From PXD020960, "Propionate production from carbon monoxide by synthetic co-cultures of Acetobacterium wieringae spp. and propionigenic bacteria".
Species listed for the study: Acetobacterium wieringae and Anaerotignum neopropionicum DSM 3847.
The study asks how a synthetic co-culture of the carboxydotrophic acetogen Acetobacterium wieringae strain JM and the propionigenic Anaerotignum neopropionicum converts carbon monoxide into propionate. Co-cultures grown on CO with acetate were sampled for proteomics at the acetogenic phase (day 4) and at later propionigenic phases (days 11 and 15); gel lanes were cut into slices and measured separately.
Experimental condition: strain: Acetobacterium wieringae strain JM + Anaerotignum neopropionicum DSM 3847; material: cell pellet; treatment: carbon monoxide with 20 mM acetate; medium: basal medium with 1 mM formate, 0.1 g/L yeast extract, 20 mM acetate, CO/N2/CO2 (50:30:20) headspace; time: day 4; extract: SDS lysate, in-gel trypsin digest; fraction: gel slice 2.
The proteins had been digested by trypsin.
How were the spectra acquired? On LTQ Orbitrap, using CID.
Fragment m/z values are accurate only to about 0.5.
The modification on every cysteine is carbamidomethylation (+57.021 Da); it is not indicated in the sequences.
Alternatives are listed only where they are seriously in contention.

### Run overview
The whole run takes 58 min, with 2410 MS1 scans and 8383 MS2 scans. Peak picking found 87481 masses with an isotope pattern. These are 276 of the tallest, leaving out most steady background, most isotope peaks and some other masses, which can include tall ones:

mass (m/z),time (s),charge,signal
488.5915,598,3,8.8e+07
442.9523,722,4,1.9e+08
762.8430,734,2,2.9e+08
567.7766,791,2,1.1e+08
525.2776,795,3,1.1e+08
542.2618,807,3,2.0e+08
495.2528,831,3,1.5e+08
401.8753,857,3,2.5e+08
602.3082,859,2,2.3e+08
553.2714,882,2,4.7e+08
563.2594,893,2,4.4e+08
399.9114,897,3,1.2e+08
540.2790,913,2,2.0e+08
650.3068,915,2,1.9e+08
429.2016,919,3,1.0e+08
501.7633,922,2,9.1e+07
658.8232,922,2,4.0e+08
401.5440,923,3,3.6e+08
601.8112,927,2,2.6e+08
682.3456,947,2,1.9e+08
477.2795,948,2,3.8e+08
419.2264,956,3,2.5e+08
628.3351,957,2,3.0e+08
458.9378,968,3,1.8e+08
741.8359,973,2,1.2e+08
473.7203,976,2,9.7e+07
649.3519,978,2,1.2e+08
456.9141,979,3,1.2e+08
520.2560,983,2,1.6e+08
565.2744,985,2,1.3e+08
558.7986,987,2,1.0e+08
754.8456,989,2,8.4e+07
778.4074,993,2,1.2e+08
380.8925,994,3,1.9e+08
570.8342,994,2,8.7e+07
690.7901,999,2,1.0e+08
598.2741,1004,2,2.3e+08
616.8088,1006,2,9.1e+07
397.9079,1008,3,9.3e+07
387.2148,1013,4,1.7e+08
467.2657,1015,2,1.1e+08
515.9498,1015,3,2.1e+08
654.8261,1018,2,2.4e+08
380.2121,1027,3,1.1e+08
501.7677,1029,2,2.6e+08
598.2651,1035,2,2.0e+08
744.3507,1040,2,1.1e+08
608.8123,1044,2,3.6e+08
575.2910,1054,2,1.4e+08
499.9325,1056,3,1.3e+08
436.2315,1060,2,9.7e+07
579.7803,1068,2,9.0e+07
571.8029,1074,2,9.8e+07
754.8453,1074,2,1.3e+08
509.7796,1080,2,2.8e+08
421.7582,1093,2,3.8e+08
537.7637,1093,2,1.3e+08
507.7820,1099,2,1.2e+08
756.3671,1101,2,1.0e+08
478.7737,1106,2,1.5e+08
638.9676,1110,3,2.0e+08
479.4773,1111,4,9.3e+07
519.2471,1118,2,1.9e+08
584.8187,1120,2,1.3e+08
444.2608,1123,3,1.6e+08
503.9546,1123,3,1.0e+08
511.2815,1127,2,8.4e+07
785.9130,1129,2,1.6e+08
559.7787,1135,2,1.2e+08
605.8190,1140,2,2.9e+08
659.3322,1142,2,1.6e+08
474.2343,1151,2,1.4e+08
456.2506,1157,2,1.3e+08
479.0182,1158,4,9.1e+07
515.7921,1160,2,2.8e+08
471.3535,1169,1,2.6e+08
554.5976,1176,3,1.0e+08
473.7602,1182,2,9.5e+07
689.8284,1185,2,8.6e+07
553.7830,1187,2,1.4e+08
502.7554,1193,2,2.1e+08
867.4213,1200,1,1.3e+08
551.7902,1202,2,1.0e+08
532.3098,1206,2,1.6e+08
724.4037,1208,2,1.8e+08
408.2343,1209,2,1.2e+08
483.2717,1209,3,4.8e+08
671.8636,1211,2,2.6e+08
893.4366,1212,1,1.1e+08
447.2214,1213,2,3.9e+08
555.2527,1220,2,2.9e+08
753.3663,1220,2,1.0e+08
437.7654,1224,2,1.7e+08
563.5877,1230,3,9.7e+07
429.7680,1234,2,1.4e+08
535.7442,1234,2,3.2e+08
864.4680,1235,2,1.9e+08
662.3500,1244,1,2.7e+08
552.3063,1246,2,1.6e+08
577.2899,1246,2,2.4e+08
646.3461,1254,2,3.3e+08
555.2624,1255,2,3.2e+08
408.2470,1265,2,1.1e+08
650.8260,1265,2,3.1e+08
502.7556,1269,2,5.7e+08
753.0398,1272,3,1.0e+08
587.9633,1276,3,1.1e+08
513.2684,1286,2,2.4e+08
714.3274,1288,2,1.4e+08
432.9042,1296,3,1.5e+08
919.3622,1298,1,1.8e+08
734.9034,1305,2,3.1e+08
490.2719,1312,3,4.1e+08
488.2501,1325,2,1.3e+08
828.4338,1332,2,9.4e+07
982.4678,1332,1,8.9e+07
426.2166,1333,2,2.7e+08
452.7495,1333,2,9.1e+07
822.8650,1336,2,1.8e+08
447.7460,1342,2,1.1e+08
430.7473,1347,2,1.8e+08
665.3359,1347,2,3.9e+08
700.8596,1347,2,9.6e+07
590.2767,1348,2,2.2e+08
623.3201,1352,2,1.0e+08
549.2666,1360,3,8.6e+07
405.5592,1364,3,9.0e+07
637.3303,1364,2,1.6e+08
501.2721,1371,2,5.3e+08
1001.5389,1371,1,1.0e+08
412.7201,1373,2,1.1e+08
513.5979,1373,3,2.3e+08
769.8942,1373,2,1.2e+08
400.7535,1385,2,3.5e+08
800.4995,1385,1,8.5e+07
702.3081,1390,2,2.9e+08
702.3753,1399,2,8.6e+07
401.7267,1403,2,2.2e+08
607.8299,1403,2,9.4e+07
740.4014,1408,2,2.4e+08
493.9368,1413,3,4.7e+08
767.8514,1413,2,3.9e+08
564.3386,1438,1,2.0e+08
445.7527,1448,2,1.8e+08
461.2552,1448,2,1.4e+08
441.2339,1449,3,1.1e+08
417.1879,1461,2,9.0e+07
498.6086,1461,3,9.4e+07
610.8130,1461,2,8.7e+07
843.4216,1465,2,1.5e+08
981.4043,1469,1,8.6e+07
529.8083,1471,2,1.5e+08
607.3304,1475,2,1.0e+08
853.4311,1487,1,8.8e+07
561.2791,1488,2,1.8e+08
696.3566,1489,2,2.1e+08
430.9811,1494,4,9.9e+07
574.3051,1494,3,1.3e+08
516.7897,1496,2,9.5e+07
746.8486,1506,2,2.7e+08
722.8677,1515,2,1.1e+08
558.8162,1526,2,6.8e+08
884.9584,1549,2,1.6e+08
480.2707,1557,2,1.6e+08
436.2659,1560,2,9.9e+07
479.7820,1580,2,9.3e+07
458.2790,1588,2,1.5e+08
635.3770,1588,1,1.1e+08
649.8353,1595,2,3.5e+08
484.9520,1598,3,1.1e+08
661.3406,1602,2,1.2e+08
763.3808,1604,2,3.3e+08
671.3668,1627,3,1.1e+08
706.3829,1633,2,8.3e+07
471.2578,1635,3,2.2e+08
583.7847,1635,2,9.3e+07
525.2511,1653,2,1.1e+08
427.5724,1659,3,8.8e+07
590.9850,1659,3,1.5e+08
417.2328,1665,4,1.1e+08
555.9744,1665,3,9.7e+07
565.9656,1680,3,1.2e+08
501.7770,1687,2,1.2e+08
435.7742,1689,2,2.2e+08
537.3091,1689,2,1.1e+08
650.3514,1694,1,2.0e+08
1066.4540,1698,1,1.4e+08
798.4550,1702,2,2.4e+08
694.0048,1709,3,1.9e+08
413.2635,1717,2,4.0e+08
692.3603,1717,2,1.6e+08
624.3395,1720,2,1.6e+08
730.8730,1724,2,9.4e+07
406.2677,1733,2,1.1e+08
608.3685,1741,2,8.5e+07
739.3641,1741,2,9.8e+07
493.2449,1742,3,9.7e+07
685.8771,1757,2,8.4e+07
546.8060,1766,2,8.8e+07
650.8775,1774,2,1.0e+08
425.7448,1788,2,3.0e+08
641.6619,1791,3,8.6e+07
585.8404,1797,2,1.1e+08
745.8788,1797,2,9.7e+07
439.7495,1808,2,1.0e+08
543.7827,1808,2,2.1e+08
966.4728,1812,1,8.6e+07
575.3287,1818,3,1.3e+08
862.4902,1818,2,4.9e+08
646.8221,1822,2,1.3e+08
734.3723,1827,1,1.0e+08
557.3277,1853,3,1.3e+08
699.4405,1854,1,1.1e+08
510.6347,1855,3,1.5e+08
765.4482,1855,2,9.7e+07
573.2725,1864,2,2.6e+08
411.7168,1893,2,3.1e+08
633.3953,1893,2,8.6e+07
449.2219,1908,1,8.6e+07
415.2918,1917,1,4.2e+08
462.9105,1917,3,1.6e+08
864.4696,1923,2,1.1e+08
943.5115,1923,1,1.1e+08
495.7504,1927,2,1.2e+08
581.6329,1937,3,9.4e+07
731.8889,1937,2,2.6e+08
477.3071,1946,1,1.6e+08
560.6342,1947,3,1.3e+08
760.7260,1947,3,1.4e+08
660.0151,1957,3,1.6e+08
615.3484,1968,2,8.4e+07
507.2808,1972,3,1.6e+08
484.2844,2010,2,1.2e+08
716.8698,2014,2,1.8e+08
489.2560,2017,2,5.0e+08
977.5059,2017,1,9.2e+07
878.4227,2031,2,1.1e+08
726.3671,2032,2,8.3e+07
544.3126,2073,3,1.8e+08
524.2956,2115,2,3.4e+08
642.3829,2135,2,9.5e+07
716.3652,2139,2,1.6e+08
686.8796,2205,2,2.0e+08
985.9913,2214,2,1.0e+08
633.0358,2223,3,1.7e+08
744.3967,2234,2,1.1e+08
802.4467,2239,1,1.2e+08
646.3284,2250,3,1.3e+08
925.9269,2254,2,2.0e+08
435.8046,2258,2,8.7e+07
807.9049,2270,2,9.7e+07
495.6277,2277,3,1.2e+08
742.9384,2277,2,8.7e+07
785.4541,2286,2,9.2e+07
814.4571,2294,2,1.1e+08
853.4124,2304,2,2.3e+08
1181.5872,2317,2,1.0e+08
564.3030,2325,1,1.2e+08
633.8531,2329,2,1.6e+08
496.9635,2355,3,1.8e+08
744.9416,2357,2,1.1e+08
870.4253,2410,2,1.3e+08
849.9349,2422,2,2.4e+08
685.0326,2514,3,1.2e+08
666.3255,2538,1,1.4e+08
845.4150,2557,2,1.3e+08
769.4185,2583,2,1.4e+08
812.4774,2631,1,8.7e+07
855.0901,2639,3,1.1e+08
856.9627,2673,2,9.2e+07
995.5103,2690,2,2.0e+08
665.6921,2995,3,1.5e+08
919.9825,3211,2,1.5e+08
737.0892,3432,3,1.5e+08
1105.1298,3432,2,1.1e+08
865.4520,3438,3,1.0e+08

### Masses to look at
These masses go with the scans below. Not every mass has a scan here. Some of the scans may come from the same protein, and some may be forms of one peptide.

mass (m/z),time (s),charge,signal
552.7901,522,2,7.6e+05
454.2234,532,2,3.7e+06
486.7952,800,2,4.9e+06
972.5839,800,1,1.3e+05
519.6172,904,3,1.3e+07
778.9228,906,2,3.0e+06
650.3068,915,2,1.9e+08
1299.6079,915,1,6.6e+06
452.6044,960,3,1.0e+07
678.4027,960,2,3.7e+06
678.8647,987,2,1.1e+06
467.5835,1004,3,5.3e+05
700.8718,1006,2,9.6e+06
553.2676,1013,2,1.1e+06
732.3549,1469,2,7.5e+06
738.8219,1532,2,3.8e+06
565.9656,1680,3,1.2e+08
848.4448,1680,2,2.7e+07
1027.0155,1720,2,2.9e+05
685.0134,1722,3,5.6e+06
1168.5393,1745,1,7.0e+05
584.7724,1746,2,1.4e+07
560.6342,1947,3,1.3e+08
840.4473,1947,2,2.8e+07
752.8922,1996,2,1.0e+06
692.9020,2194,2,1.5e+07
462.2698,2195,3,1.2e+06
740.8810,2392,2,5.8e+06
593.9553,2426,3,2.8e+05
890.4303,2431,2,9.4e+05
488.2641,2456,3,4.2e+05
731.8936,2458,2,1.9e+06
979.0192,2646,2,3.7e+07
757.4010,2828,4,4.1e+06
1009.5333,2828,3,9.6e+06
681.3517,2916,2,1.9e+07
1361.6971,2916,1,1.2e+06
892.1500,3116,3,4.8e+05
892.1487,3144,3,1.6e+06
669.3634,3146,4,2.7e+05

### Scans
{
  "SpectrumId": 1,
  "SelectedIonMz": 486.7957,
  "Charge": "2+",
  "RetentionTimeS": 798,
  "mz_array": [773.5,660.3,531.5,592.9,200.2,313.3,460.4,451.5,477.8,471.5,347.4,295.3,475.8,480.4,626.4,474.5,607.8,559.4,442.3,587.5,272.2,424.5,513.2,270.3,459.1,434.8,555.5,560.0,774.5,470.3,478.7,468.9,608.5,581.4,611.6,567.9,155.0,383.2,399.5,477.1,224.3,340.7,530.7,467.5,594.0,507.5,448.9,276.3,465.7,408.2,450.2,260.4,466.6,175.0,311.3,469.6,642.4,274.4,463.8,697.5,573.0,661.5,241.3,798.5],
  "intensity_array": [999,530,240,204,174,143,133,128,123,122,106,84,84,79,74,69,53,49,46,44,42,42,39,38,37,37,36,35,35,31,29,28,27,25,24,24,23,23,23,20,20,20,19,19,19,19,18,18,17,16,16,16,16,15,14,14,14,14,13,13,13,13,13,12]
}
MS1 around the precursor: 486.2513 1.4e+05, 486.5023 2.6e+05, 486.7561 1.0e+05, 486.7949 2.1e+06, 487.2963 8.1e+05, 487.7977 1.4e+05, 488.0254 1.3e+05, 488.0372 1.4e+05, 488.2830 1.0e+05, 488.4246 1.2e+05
Best match: AKIEAIATR - 99%
From: Formate--tetrahydrofolate ligase (fhs, A0ABY6HCB1)
Marked peaks: b2 at 200.2, b3-H2O at 295.3, b3 at 313.3, y3 at 347.4, y8++ at 451.5, y4 at 460.4, parent-H2O++ at 477.8, y5 at 531.5, b6 at 626.4, y6 at 660.3, y6 iso1 at 661.5, y7 at 773.5, y7 iso1 at 774.5

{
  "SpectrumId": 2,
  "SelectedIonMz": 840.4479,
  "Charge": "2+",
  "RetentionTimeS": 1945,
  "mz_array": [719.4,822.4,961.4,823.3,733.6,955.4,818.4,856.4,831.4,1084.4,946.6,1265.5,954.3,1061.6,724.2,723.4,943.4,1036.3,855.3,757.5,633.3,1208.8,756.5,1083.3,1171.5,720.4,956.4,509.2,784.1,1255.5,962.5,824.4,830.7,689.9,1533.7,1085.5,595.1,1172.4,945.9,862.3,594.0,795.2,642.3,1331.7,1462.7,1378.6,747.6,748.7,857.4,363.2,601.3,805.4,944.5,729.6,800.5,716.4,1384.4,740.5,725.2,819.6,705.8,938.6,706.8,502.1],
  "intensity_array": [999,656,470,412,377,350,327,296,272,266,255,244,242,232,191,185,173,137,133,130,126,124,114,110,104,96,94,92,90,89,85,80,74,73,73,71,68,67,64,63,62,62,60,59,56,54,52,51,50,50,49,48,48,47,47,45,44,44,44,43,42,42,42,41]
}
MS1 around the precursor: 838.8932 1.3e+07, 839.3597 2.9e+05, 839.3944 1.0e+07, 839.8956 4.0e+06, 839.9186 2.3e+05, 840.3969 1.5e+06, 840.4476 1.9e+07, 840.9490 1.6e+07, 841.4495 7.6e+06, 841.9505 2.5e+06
Best match: LTSLGFDKVPICMAK - 99%
From: Formate--tetrahydrofolate ligase (fhs, A0ABY6HCB1)
Marked peaks: y4 at 509.2, b6-H2O at 601.3, y11++ at 633.3, y12++ at 689.9, b7-H2O at 716.4, y6 at 719.4, y6 iso1 at 720.4, y13++ at 733.6, y14++ at 784.1, y7-H2O at 800.5, y7 at 818.4, y7 iso1 at 819.6, parent-H2O++ at 831.4, b8 at 862.3, b9-H2O at 943.4, y8 at 946.6, b9 at 961.4, b9 iso1 at 962.5, y9 at 1061.6, b11 at 1171.5, b11 iso1 at 1172.4, y10 at 1208.8, y11 at 1265.5, b12 at 1331.7, y12 at 1378.6, b13 at 1462.7, b14 at 1533.7

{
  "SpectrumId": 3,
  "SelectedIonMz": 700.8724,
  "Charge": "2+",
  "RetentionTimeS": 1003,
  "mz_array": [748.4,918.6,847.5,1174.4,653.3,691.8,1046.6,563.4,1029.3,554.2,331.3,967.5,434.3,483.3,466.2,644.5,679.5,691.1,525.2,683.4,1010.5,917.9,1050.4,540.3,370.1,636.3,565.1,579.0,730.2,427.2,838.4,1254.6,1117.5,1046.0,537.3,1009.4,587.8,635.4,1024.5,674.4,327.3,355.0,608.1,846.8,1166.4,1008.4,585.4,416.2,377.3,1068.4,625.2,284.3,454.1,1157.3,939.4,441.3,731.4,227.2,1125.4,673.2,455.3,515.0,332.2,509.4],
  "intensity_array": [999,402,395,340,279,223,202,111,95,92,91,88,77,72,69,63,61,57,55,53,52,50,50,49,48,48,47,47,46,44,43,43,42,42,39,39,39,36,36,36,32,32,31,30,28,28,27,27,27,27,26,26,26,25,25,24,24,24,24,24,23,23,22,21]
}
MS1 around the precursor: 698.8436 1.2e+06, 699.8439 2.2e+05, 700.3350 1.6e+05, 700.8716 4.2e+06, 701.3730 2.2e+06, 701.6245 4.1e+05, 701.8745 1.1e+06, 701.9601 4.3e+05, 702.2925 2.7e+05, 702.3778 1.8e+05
Best match: ILGAQAVGQEGTEK - 99%
From: CoA-disulfide reductase (FXB42_04045, A0A5D0WTV7)
Marked peaks: b2 at 227.2, b3 at 284.3, a4 at 327.3, y3 at 377.3, y4-H2O at 416.2, y4 at 434.3, b5-NH3 at 466.2, b5 at 483.3, b6-NH3 at 537.3, b6 at 554.2, y5 at 563.4, b7-NH3 at 636.3, b7 at 653.3, y6-H2O at 673.2, y6-NH3 at 674.4, parent-H2O++ at 691.8, y7 at 748.4, b9 at 838.4, y8 at 847.5, y9 at 918.6, b10 at 967.5, b11 at 1024.5, y10-NH3 at 1029.3, y10 at 1046.6, y11 at 1117.5, y12 at 1174.4, b13 at 1254.6

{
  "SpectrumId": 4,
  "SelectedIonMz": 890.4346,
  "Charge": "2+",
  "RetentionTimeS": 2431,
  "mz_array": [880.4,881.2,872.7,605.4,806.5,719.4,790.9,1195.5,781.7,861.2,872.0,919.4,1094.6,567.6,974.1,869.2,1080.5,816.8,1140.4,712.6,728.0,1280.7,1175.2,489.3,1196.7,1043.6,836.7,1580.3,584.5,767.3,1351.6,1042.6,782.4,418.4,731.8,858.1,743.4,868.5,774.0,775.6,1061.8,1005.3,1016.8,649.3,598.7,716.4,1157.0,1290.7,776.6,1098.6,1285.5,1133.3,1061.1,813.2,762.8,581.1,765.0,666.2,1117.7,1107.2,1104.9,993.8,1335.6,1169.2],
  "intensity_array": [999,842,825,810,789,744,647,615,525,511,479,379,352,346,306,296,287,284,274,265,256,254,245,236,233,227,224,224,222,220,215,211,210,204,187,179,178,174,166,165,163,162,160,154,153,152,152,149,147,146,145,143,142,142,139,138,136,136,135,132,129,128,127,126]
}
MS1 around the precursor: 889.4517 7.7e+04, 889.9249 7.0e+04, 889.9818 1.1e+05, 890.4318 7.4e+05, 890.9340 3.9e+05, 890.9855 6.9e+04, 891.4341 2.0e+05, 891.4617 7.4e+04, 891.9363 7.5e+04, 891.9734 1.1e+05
Best match: EADIAFDVISNPDFAR - 90%
From: UDP-glucose 6-dehydrogenase (FXB42_03625, A0A5D0WUT7)
Marked peaks: y10++ at 567.6, y5 at 605.4, y6 at 719.4, y7 at 806.5, b8 at 861.2, y8 at 919.4, b10-H2O at 1043.6, y11 at 1280.7, y12 at 1351.6

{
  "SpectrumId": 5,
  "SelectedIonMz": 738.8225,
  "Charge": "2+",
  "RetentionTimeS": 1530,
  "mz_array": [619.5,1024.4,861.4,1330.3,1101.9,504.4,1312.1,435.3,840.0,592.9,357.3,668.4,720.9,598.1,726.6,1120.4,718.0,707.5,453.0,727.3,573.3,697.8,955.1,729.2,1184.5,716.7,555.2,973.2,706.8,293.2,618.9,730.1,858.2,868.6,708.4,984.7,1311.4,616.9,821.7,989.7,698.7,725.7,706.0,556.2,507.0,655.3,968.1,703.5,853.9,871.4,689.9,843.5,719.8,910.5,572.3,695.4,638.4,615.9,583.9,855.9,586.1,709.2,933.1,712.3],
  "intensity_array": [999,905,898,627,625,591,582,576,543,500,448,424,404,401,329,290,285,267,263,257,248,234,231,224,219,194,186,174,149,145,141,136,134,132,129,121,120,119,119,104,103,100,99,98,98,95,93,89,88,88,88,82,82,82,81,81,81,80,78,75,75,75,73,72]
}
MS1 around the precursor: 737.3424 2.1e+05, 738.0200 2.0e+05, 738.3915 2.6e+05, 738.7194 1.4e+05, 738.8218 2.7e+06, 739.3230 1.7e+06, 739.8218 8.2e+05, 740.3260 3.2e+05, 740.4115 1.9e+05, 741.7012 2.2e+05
Best match: EYCYELDM[+15.9949]PIK - 99%
From: Formate--tetrahydrofolate ligase (fhs, A0ABY6HCB1)
Marked peaks: b2 at 293.2, y3 at 357.3, b3 at 453.0, y4 at 504.4, y9-H2O++ at 583.9, y9++ at 592.9, b4-H2O at 598.1, y5 at 619.5, b5-H2O at 727.3, b6 at 858.2, y7 at 861.4, b7 at 973.2, y8 at 1024.4, b8 at 1120.4, y9 at 1184.5, b10 at 1330.3

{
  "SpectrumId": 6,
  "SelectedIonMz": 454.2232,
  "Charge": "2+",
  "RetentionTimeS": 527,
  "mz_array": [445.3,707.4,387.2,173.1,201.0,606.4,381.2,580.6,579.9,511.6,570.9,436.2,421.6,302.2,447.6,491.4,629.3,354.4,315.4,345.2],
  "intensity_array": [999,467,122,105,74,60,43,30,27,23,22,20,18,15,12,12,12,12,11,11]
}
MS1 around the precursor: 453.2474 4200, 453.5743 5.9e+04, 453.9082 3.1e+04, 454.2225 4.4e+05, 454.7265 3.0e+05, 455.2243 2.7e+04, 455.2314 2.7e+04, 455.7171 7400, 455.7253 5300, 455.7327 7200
Best match: SLTDDQTK - 70%
From: Formate--tetrahydrofolate ligase (fhs, A0ABY6HCB1), if the peptide is right
Marked peaks: a2 at 173.1, b2 at 201.0, parent-H2O++ at 445.3, y5 at 606.4, y6 at 707.4

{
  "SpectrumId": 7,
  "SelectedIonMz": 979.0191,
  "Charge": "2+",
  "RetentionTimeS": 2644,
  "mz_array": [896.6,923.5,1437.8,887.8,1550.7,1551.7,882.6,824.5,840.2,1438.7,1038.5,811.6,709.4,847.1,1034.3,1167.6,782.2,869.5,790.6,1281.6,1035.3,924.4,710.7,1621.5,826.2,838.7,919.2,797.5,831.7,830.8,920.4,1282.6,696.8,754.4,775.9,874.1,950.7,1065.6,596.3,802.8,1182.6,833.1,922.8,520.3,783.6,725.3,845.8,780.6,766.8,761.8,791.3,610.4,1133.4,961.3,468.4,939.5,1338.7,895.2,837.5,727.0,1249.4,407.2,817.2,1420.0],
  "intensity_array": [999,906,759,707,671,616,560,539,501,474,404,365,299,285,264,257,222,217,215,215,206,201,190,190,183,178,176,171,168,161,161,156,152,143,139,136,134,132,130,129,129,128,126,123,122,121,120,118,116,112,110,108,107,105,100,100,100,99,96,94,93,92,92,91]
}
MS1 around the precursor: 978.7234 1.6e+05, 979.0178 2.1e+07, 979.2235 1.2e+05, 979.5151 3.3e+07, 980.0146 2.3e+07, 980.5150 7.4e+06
Best match: VPAAEKIDVDENGVIAGLF - 99%
From: Formate--tetrahydrofolate ligase (fhs, A0ABY6HCB1)
Marked peaks: y4 at 407.2, b5 at 468.4, y5 at 520.3, b6 at 596.3, b7 at 709.4, y8 at 790.6, b16++ at 811.6, b8 at 824.5, b17++ at 840.2, y16++ at 845.8, b18++ at 896.6, b9 at 923.5, b9 iso1 at 924.4, y10 at 1034.3, y10 iso1 at 1035.3, b10 at 1038.5, y11 at 1133.4, b11 at 1167.6, b12 at 1281.6, b12 iso1 at 1282.6, b13 at 1338.7, b14 at 1437.8, b14 iso1 at 1438.7, b15 at 1550.7, b15 iso1 at 1551.7

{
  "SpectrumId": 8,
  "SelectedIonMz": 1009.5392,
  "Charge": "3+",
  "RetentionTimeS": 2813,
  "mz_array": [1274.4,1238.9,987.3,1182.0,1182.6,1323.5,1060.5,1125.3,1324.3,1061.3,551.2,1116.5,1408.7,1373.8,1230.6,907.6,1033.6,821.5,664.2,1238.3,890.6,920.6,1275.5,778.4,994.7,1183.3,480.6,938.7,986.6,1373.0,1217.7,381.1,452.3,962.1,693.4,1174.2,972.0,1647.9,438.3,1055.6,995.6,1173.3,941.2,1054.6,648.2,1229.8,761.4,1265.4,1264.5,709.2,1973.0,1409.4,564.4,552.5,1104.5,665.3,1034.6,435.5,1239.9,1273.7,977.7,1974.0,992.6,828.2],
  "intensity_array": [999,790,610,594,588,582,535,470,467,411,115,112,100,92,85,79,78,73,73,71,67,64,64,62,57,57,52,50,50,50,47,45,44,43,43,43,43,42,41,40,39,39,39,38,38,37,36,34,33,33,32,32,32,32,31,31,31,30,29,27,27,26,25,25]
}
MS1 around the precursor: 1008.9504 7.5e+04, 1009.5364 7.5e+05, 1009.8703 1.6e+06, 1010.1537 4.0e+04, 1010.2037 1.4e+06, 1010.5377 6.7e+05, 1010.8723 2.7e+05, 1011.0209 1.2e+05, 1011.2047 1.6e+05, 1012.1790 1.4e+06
Best match: LPAVVAINEFPLDTEAELALVKEECQK - 90%
From: Formate--tetrahydrofolate ligase (fhs, A0ABY6HCB1)
Marked peaks: b6 at 551.2, y4 at 564.4, y5 at 693.4, b8 at 778.4, y6 at 821.5, b9-NH3 at 890.6, b9 at 907.6, y7 at 920.6, y16++ at 938.7, b18++ at 962.1, y26+++ at 972.0, y17++ at 987.3, y8 at 1033.6, y8 iso1 at 1034.6, b10 at 1054.6, y18++ at 1060.5, y9 at 1104.5, y19-NH3++ or y19-H2O++ at 1116.5, y19++ at 1125.3, y20-H2O++ at 1173.3, y20++ at 1182.0, y10 at 1217.7, y21-H2O++ at 1229.8, y21++ at 1238.9, y22++ at 1274.4, y23++ at 1323.5, y25++ at 1408.7, y14 at 1647.9, y17 at 1973.0, y17 iso1 at 1974.0

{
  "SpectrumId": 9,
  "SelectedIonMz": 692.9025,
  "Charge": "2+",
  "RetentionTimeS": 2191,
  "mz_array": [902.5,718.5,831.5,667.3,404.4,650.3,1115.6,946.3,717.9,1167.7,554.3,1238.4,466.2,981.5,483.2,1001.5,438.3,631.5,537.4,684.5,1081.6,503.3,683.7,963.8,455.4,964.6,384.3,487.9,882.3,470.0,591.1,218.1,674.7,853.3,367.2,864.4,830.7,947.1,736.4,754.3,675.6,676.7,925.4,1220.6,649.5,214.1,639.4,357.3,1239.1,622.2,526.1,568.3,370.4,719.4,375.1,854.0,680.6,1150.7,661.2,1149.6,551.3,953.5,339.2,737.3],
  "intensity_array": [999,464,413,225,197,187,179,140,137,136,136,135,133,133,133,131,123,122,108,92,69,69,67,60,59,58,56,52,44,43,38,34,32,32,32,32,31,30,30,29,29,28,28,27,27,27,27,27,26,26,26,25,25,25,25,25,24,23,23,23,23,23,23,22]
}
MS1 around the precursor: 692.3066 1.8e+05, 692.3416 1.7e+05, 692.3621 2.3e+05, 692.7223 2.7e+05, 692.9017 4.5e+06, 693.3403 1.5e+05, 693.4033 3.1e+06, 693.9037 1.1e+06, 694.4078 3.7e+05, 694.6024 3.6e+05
Best match: LGVNVAISQVWAK - 99%
From: Formate--tetrahydrofolate ligase (fhs, A0ABY6HCB1)
Marked peaks: y2 at 218.1, b4-NH3 at 367.2, b4 at 384.3, y3 at 404.4, a5 at 455.4, b5-NH3 at 466.2, b5 at 483.2, y4 at 503.3, b6-NH3 at 537.4, b6 at 554.3, y5 at 631.5, a7 at 639.4, b7-H2O at 649.5, b7-NH3 at 650.3, b7 at 667.3, y6 at 718.5, y6 iso1 at 719.4, b8-H2O at 736.4, b8 at 754.3, y7 at 831.5, b9-H2O at 864.4, b9 at 882.3, y8 at 902.5, b10 at 981.5, y9 at 1001.5, y10 at 1115.6, b11-H2O at 1149.6, b11-NH3 at 1150.7, b11 at 1167.7, b12-H2O at 1220.6

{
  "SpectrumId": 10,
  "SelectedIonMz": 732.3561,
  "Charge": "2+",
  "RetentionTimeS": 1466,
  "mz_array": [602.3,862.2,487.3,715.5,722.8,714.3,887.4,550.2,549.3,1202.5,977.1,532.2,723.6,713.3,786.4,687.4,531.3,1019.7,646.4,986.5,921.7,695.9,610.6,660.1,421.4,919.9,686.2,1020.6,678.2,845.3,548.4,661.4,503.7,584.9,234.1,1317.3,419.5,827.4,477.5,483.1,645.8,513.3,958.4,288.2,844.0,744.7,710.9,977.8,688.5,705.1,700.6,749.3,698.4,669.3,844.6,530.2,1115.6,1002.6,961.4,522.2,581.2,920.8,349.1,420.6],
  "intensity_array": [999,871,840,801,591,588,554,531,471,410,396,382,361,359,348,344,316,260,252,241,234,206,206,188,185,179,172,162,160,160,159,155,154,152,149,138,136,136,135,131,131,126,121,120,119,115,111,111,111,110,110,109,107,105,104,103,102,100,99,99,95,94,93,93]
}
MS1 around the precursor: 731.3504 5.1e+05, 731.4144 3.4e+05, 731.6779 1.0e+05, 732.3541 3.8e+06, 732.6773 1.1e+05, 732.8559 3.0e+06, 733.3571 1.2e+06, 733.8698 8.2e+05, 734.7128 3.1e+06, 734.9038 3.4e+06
Best match: NFSEVTAIDPDQK - 99%
From: CoA-disulfide reductase (FXB42_04045, A0A5D0WTV7)
Marked peaks: a2 at 234.1, b3 at 349.1, y4 at 487.3, y10-H2O++ or a5 at 549.3, y5 at 602.3, b6 at 678.2, y6 at 715.5, b7 at 749.3, y7 at 786.4, y8 at 887.4, y9 at 986.5, y10 at 1115.6, y11 at 1202.5

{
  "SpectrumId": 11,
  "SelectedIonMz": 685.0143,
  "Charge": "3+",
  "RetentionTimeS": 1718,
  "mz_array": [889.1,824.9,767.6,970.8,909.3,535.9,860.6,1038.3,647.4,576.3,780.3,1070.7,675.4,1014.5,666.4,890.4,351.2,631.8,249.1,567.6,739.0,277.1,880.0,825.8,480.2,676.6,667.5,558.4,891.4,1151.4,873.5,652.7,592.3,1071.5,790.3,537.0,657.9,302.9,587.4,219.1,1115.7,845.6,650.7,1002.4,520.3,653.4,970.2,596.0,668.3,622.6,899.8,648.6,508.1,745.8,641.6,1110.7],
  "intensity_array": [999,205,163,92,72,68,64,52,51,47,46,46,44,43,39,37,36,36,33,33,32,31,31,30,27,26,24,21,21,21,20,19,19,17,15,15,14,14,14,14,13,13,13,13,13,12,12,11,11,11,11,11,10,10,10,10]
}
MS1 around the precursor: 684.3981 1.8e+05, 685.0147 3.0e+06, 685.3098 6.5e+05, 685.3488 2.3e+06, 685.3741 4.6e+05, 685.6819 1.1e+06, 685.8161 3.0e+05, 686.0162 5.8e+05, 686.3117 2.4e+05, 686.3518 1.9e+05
Best match: IYGADGVDFTPTAAKEIER - 99%
From: Formate--tetrahydrofolate ligase (fhs, A0ABY6HCB1)
Marked peaks: a2 at 249.1, b2 at 277.1, y10++ at 558.4, y11++ at 631.8, y18+++ at 647.4, y13++ at 739.0, y14++ at 767.6, y15++ at 824.9, y16++ at 860.6, y17-H2O++ at 880.0, y17++ at 889.1, y18++ at 970.8, y9 at 1014.5

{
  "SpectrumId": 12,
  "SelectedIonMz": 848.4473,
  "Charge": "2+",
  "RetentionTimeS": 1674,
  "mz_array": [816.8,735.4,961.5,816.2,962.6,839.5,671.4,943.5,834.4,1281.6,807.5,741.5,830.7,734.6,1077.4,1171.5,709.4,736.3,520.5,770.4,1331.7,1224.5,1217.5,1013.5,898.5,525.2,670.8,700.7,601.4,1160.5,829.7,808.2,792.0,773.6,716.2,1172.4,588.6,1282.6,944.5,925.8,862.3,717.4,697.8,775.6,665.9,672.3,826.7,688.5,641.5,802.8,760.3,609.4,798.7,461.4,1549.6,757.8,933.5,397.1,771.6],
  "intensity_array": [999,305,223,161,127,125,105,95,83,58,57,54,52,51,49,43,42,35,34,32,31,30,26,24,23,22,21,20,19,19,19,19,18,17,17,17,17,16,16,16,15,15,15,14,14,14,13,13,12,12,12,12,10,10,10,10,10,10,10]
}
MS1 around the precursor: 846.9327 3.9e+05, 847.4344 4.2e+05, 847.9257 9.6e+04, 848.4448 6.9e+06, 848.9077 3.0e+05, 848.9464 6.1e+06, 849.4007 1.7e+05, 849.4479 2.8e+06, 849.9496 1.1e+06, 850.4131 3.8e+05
Against scan 2, this peptide measures about 16.00 Da heavier. Recurring here: that scan's b9, b11 and b12. Shifted by that mass: scan 2's y4 to 525.2, y6 to 735.4, y7 to 834.4, y9 to 1077.4, y10 to 1224.5.
Best match: LTSLGFDKVPICM[+15.9949]AK - 99%
From: Formate--tetrahydrofolate ligase (fhs, A0ABY6HCB1)
Marked peaks: y4 at 525.2, y6 at 735.4, y6 iso1 at 736.3, y13++ at 741.5, y7 at 834.4, parent-H2O++ at 839.5, b9-H2O at 943.5, b9 at 961.5, y9 at 1077.4, b11 at 1171.5, b11 iso1 at 1172.4, y10 at 1224.5, y11 at 1281.6, y11 iso1 at 1282.6, b12 at 1331.7

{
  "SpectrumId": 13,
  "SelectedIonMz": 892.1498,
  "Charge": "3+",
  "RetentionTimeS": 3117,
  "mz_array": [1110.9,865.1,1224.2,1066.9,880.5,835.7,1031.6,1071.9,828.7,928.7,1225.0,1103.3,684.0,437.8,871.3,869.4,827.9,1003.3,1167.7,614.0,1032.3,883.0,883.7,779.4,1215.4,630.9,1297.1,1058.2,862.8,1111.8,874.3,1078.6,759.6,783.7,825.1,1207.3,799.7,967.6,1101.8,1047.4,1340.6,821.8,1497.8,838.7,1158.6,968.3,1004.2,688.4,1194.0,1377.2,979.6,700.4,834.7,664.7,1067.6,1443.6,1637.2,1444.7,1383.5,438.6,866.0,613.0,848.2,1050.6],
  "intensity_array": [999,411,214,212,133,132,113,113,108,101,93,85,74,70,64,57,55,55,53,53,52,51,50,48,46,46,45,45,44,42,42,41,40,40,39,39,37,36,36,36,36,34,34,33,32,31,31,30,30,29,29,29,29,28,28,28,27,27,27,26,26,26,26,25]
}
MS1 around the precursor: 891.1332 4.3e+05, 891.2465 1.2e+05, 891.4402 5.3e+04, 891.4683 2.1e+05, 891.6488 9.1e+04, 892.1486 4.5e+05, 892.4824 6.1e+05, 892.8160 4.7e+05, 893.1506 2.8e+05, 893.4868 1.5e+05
Best match: QVNISAGAGFIVALTGEIM[+15.9949]KM[+15.9949]PGLPK - 90%
From: Formate--tetrahydrofolate ligase (fhs, A0ABY6HCB1)
Marked peaks: y14++ at 759.6, y16++ at 865.1, b10-NH3 at 928.7, y18++ at 967.6, y19++ at 1003.3, y20++ at 1031.6, y21++ at 1066.9, y22++ at 1110.9, y24++ at 1224.2

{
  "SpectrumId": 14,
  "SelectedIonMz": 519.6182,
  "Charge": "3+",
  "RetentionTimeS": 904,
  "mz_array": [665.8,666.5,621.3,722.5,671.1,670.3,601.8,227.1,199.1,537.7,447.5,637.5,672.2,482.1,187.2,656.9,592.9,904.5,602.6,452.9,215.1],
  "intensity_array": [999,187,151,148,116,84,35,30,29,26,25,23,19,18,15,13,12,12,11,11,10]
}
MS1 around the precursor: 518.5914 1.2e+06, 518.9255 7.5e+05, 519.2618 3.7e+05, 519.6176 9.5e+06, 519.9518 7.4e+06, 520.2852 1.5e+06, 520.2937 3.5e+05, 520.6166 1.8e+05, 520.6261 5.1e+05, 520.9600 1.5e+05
Best match: ILGAQAVGQEGTEKR - 90%
From: CoA-disulfide reductase (FXB42_04045, A0A5D0WTV7)
Marked peaks: a2 at 199.1, b2 at 227.1, y10++ at 537.7, y11++ at 601.8, y12++ at 637.5, y13++ at 665.8, y14++ at 722.5, y8 at 904.5

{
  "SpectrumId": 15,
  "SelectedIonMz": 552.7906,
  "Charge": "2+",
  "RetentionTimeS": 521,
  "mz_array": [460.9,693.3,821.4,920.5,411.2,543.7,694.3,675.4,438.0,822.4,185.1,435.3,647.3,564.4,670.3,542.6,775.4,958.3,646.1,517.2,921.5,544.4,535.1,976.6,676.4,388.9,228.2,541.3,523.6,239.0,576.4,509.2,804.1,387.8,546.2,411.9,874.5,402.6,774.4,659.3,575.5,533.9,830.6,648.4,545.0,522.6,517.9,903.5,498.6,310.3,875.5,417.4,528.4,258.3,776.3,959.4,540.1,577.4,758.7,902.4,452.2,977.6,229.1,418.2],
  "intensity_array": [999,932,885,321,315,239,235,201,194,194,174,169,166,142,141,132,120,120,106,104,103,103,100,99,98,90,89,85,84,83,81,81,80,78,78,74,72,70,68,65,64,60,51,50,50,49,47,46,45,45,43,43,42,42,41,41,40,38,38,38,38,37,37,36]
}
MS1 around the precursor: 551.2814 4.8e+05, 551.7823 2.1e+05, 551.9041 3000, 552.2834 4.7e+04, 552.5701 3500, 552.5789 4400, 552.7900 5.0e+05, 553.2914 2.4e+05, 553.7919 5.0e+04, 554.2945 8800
Relative to scan 8, this peptide measures about 1922.03 Da lighter. The peaks in common include that scan's y4, y5, y6 and y7.
Best match: ALVKEECQK - 99%
From: Formate--tetrahydrofolate ligase (fhs, A0ABY6HCB1)
Marked peaks: b2 at 185.1, y6++ at 411.2, y3 at 435.3, y7++ at 460.9, y8++ at 517.2, b5 at 541.3, parent-H2O++ at 543.7, y4-H2O at 546.2, y4 at 564.4, b6 at 670.3, y5 at 693.3, y5 iso1 at 694.3, y6 at 821.4, y6 iso1 at 822.4, y7-H2O at 902.4, y7-NH3 at 903.5, y7 at 920.5, y7 iso1 at 921.5, b8 at 958.3, b8 iso1 at 959.4

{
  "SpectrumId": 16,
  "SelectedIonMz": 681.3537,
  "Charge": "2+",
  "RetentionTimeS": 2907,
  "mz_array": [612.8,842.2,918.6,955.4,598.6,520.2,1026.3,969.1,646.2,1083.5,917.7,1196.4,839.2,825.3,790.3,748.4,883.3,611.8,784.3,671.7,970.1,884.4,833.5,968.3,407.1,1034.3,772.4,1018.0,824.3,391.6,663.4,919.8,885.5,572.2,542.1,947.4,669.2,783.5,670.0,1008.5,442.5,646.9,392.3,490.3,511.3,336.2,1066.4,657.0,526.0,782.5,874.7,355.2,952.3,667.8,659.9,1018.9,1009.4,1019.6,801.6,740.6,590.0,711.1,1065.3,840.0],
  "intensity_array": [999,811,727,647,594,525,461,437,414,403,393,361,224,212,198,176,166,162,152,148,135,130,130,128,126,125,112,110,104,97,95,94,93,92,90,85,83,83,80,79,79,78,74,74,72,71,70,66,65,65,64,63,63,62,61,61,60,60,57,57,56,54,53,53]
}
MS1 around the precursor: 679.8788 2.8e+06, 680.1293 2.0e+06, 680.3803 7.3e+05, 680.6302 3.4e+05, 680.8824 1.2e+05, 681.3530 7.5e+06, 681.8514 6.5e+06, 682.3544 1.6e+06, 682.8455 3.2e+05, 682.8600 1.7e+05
Compared with scan 7, this peptide measures about 595.33 Da lighter. Shared peaks include scan 7's y4, y5, y8 and y10. Moved by the same mass: that scan's b11 to 572.2 (b5 here), b14 to 842.2 (b8 here), b15 to 955.4 (b9 here).
Best match: IDVDENGVIAGLF - 99%
From: Formate--tetrahydrofolate ligase (fhs, A0ABY6HCB1)
Marked peaks: y3 at 336.2, y4 at 407.1, y5 at 520.2, b5 at 572.2, b6-NH3 at 669.2, y8 at 790.3, b8-H2O at 824.3, b8-NH3 at 825.3, b8 at 842.2, b9 at 955.4, b10-H2O at 1008.5, b10 at 1026.3, y10 at 1034.3, b11-H2O at 1065.3, b11-NH3 at 1066.4, b11 at 1083.5, b12 at 1196.4

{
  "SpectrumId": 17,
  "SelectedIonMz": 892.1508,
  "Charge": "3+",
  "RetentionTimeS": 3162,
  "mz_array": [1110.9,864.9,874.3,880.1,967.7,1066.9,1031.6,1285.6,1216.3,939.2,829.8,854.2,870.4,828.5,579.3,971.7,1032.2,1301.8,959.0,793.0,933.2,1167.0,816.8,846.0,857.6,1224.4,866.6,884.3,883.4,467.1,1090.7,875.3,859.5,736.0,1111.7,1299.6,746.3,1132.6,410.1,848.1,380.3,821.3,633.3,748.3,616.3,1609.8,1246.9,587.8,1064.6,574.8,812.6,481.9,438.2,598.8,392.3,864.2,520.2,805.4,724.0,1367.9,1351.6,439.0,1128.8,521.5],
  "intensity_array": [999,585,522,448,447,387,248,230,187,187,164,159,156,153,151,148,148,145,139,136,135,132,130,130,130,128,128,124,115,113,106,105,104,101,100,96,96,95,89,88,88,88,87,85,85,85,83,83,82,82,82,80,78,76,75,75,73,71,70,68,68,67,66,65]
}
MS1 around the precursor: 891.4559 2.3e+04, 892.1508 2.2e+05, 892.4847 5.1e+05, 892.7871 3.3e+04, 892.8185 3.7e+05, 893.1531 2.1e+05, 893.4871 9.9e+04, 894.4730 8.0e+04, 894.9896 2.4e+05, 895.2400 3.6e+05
The same precursor as scan 13. Shared peaks include scan 13's y18++, y20++, y21++, y22++ and y24++.
Best match: QVNISAGAGFIVALTGEIM[+15.9949]KM[+15.9949]PGLPK - 90%
From: Formate--tetrahydrofolate ligase (fhs, A0ABY6HCB1)
Marked peaks: b4-NH3 at 438.2, y13++ at 724.0, y24+++ at 816.8, y17++ at 939.2, y18++ at 967.7, y20++ at 1031.6, y21++ at 1066.9, y22++ at 1110.9, y23++ at 1167.0, b24++ at 1216.3, y24++ at 1224.4

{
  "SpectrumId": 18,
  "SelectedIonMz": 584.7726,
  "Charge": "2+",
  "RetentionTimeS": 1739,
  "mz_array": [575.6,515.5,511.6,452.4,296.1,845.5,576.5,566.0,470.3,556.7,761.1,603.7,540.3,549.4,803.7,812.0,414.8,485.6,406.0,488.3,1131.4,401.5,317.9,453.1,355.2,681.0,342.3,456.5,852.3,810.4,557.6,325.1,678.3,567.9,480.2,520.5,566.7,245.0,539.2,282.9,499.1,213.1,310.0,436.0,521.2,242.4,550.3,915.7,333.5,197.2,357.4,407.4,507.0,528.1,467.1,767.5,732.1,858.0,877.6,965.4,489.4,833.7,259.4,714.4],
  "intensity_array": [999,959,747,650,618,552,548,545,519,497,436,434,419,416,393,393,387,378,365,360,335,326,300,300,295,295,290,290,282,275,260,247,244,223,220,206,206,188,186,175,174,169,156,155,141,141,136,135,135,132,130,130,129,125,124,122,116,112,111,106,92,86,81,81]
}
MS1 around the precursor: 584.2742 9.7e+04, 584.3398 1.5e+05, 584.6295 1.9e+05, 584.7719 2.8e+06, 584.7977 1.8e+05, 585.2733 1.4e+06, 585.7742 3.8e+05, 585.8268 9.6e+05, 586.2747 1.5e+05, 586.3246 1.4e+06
Best match: CYELDMPIK - 95%
From: Formate--tetrahydrofolate ligase (fhs, A0ABY6HCB1)
Marked peaks: a2 at 296.1, y3 at 357.4, b3 at 453.1, y4 at 488.3, y4 iso1 at 489.4, b4 at 566.0, parent-H2O++ at 575.6, y7 at 845.5

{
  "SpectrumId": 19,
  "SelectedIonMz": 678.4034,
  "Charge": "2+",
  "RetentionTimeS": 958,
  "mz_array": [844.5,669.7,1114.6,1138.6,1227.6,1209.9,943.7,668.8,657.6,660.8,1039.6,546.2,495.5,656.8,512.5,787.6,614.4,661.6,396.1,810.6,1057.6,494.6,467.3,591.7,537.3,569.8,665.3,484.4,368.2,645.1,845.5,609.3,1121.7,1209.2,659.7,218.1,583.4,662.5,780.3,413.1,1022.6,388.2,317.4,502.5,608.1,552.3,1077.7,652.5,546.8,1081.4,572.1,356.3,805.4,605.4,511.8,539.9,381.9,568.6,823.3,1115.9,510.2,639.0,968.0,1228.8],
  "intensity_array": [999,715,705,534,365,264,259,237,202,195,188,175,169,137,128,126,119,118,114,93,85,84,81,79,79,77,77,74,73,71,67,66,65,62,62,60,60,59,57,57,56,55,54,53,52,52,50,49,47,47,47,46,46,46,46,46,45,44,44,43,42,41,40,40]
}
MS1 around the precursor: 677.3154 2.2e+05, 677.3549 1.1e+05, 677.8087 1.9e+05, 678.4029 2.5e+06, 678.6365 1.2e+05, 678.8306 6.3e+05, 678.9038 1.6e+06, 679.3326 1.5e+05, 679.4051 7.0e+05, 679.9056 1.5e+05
Best match: KIGNVGIQGTAVAK - 99%
From: CoA-disulfide reductase (FXB42_04045, A0A5D0WTV7)
Marked peaks: y2 at 218.1, y3 at 317.4, y4 at 388.2, b4-NH3 at 396.1, a5 at 484.4, b5-H2O at 494.6, b5-NH3 at 495.5, b5 at 512.5, y6 at 546.2, b6-NH3 at 552.3, y13++ at 614.4, b7-NH3 at 665.3, parent-H2O++ at 669.7, y8 at 787.6, b8 at 810.6, y9 at 844.5, y9 iso1 at 845.5, y10 at 943.7, b11-NH3 at 1022.6, b11 at 1039.6, y11 at 1057.6, y12 at 1114.6, b12-NH3 at 1121.7, b12 at 1138.6, b13 at 1209.9, y13 at 1227.6, y13 iso1 at 1228.8

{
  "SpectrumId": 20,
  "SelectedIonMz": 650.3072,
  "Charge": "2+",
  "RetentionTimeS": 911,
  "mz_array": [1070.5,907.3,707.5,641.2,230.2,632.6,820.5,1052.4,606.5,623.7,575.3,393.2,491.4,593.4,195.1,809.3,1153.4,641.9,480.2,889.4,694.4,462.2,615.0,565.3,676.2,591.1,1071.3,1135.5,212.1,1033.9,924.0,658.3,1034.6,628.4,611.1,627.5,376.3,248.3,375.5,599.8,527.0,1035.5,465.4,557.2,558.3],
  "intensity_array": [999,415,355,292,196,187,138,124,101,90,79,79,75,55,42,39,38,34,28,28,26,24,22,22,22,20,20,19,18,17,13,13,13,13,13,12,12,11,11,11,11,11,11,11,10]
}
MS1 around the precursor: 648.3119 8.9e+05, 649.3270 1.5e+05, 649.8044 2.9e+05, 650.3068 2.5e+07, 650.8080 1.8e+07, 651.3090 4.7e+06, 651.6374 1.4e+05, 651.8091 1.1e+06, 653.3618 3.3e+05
Best match: TQYSLTDDQTK - 99%
From: Formate--tetrahydrofolate ligase (fhs, A0ABY6HCB1)
Marked peaks: b2 at 230.2, b3 at 393.2, b4-H2O at 462.2, b4 at 480.2, y4 at 491.4, a5 at 565.3, b5-H2O at 575.3, y10-H2O++ at 591.1, b5 at 593.4, y5 at 606.5, parent-H2O++ at 641.2, b6-H2O at 676.2, b6 at 694.4, y6 at 707.5, b7 at 809.3, y7 at 820.5, y8-H2O at 889.4, y8 at 907.3, b9 at 1052.4, y9 at 1070.5, b10 at 1153.4

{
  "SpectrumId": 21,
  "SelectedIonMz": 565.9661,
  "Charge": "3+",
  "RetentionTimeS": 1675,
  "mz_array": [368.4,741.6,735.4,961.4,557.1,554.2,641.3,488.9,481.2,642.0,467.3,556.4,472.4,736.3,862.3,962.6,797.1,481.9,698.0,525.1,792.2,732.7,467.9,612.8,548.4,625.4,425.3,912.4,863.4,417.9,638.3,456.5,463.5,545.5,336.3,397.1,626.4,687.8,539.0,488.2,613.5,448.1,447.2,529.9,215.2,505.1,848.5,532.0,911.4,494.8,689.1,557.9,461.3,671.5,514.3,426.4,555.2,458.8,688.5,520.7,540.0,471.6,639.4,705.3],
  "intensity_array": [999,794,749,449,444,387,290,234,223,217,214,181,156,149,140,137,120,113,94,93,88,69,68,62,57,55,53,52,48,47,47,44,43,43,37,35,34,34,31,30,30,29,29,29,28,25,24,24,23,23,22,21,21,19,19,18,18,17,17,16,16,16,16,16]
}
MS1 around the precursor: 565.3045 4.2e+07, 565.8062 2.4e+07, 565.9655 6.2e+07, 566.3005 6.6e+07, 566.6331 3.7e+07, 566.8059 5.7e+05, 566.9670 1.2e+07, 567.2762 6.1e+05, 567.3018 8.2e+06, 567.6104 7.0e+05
The same neutral mass as scan 12, in a different charge state and at about the same time. Recurring here: that scan's b9, y4, y6 and y13++.
Best match: LTSLGFDKVPICM[+15.9949]AK - 99%
From: Formate--tetrahydrofolate ligase (fhs, A0ABY6HCB1)
Marked peaks: b2 at 215.2, b4-H2O at 397.1, y7++ at 417.9, b5 or b9-H2O++ at 472.4, b9++ at 481.2, y8++ at 481.9, y13-H2O+++ or y13-NH3+++ at 488.9, y4 at 525.1, b10++ at 529.9, y10++ at 612.8, y5 at 638.3, y5 iso1 at 639.4, y11++ at 641.3, y12++ at 698.0, y6 at 735.4, y6 iso1 at 736.3, y13++ at 741.6, y14++ at 792.2, b8 at 862.3, b8 iso1 at 863.4, b9 at 961.4

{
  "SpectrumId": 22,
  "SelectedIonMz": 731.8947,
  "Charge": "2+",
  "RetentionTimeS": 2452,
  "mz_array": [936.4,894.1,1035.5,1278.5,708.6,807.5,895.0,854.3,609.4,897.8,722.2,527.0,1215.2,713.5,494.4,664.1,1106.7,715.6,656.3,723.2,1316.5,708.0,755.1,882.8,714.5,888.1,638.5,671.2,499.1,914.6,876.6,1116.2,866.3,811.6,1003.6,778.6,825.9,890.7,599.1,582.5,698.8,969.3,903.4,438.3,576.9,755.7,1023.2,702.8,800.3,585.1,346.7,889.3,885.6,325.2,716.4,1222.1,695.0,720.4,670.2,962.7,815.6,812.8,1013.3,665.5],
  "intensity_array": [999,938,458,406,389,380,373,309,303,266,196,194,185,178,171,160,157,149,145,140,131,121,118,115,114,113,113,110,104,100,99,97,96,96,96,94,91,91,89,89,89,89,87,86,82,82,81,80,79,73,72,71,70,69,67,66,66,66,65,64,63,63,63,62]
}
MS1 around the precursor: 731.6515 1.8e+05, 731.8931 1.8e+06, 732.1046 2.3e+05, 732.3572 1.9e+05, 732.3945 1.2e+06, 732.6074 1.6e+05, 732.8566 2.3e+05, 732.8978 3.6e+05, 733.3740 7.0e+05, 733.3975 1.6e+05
Best match: AIGDAVEVVDFVTK - 99%
From: CoA-disulfide reductase (FXB42_04045, A0A5D0WTV7)
Marked peaks: y4 at 494.4, a6 at 499.1, b6 at 527.0, y5 at 609.4, b7 at 656.3, y6 at 708.6, y7 at 807.5, b9 at 854.3, y8 at 936.4, b10 at 969.3, y9 at 1035.5, y10 at 1106.7, y12 at 1278.5, b13 at 1316.5

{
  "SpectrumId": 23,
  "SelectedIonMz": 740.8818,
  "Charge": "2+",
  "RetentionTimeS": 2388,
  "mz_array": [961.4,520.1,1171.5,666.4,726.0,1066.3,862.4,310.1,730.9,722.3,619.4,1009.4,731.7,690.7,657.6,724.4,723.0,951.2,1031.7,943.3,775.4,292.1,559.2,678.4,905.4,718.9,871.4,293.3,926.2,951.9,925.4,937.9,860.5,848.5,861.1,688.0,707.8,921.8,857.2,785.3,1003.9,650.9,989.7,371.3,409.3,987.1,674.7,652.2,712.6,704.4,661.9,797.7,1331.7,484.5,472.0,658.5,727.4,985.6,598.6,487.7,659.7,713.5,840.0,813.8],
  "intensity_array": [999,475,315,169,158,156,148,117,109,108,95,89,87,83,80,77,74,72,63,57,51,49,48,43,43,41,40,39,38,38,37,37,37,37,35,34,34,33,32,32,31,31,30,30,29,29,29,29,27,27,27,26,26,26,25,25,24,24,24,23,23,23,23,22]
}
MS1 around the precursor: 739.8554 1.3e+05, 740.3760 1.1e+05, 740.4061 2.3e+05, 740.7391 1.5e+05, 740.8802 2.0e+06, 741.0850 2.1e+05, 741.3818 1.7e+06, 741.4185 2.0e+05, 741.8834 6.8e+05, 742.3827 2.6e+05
Compared with scan 2, the neutral mass is about 199.13 Da lighter. Recurring here: that scan's b9, b11 and b12. Shifted by that mass: scan 2's y4 to 310.1 (y2 here), y6 to 520.1 (y4 here), y10 to 1009.4 (y8 here), y11 to 1066.3 (y9 here).
Best match: LTSLGFDKVPICM - 99%
From: Formate--tetrahydrofolate ligase (fhs, A0ABY6HCB1)
Marked peaks: y2-H2O at 292.1, y2 at 310.1, y4 at 520.1, b6 or y5 at 619.4, b12++ at 666.4, y7 or b8 at 862.4, b9 at 961.4, y8 at 1009.4, y9 at 1066.3, b11 at 1171.5, b12 at 1331.7

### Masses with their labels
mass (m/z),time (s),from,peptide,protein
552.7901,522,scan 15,ALVKEECQK,fhs
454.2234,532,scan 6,SLTDDQTK (uncertain),"fhs, if the peptide is right"
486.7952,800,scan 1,AKIEAIATR,fhs
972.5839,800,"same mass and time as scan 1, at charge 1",AKIEAIATR,fhs
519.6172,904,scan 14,ILGAQAVGQEGTEKR,CoA-disulfide reductase (A0A5D0WTV7)
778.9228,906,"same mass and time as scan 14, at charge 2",ILGAQAVGQEGTEKR,CoA-disulfide reductase (A0A5D0WTV7)
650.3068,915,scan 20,TQYSLTDDQTK,fhs
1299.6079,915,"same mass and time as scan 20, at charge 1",TQYSLTDDQTK,fhs
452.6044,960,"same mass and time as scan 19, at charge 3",KIGNVGIQGTAVAK,CoA-disulfide reductase (A0A5D0WTV7)
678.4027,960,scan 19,KIGNVGIQGTAVAK,CoA-disulfide reductase (A0A5D0WTV7)
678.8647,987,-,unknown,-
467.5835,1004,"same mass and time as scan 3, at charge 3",ILGAQAVGQEGTEK,CoA-disulfide reductase (A0A5D0WTV7)
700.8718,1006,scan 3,ILGAQAVGQEGTEK,CoA-disulfide reductase (A0A5D0WTV7)
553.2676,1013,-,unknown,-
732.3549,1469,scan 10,NFSEVTAIDPDQK,CoA-disulfide reductase (A0A5D0WTV7)
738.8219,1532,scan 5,EYCYELDM[+15.9949]PIK,fhs
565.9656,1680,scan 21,LTSLGFDKVPICM[+15.9949]AK,fhs
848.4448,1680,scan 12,LTSLGFDKVPICM[+15.9949]AK,fhs
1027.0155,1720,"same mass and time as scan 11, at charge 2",IYGADGVDFTPTAAKEIER,fhs
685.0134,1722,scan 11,IYGADGVDFTPTAAKEIER,fhs
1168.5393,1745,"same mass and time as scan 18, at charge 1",CYELDMPIK,fhs
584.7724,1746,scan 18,CYELDMPIK,fhs
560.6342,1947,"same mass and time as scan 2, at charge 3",LTSLGFDKVPICMAK,fhs
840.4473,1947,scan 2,LTSLGFDKVPICMAK,fhs
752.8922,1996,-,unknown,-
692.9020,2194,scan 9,LGVNVAISQVWAK,fhs
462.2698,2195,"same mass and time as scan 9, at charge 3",LGVNVAISQVWAK,fhs
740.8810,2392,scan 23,LTSLGFDKVPICM,fhs
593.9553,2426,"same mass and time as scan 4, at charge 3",EADIAFDVISNPDFAR,UDP-glucose 6-dehydrogenase (A0A5D0WUT7)
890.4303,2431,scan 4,EADIAFDVISNPDFAR,UDP-glucose 6-dehydrogenase (A0A5D0WUT7)
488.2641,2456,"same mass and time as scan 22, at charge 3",AIGDAVEVVDFVTK,CoA-disulfide reductase (A0A5D0WTV7)
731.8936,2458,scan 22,AIGDAVEVVDFVTK,CoA-disulfide reductase (A0A5D0WTV7)
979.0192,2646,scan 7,VPAAEKIDVDENGVIAGLF,fhs
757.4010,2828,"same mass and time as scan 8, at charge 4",LPAVVAINEFPLDTEAELALVKEECQK,fhs
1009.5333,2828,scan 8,LPAVVAINEFPLDTEAELALVKEECQK,fhs
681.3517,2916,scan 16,IDVDENGVIAGLF,fhs
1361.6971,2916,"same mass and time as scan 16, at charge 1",IDVDENGVIAGLF,fhs
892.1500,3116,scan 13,QVNISAGAGFIVALTGEIM[+15.9949]KM[+15.9949]PGLPK,fhs
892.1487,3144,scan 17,QVNISAGAGFIVALTGEIM[+15.9949]KM[+15.9949]PGLPK,fhs
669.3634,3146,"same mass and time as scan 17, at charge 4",QVNISAGAGFIVALTGEIM[+15.9949]KM[+15.9949]PGLPK,fhs

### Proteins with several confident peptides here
- Scans 1, 2, 5, 7, 8, 9, 11, 12, 13, 15, 16, 17, 18, 20, 21 and 23: 13 peptides of Formate--tetrahydrofolate ligase (fhs, A0ABY6HCB1). These scans cover residues 374-413, 437-501 and 514-558 of its 558 residues. Scan 6 may belong here too.
- Scans 3, 10, 14, 19 and 22: 5 peptides of CoA-disulfide reductase (FXB42_04045, A0A5D0WTV7). These scans cover residues 77-89, 287-300, 326-339 and 395-409 of its 569 residues.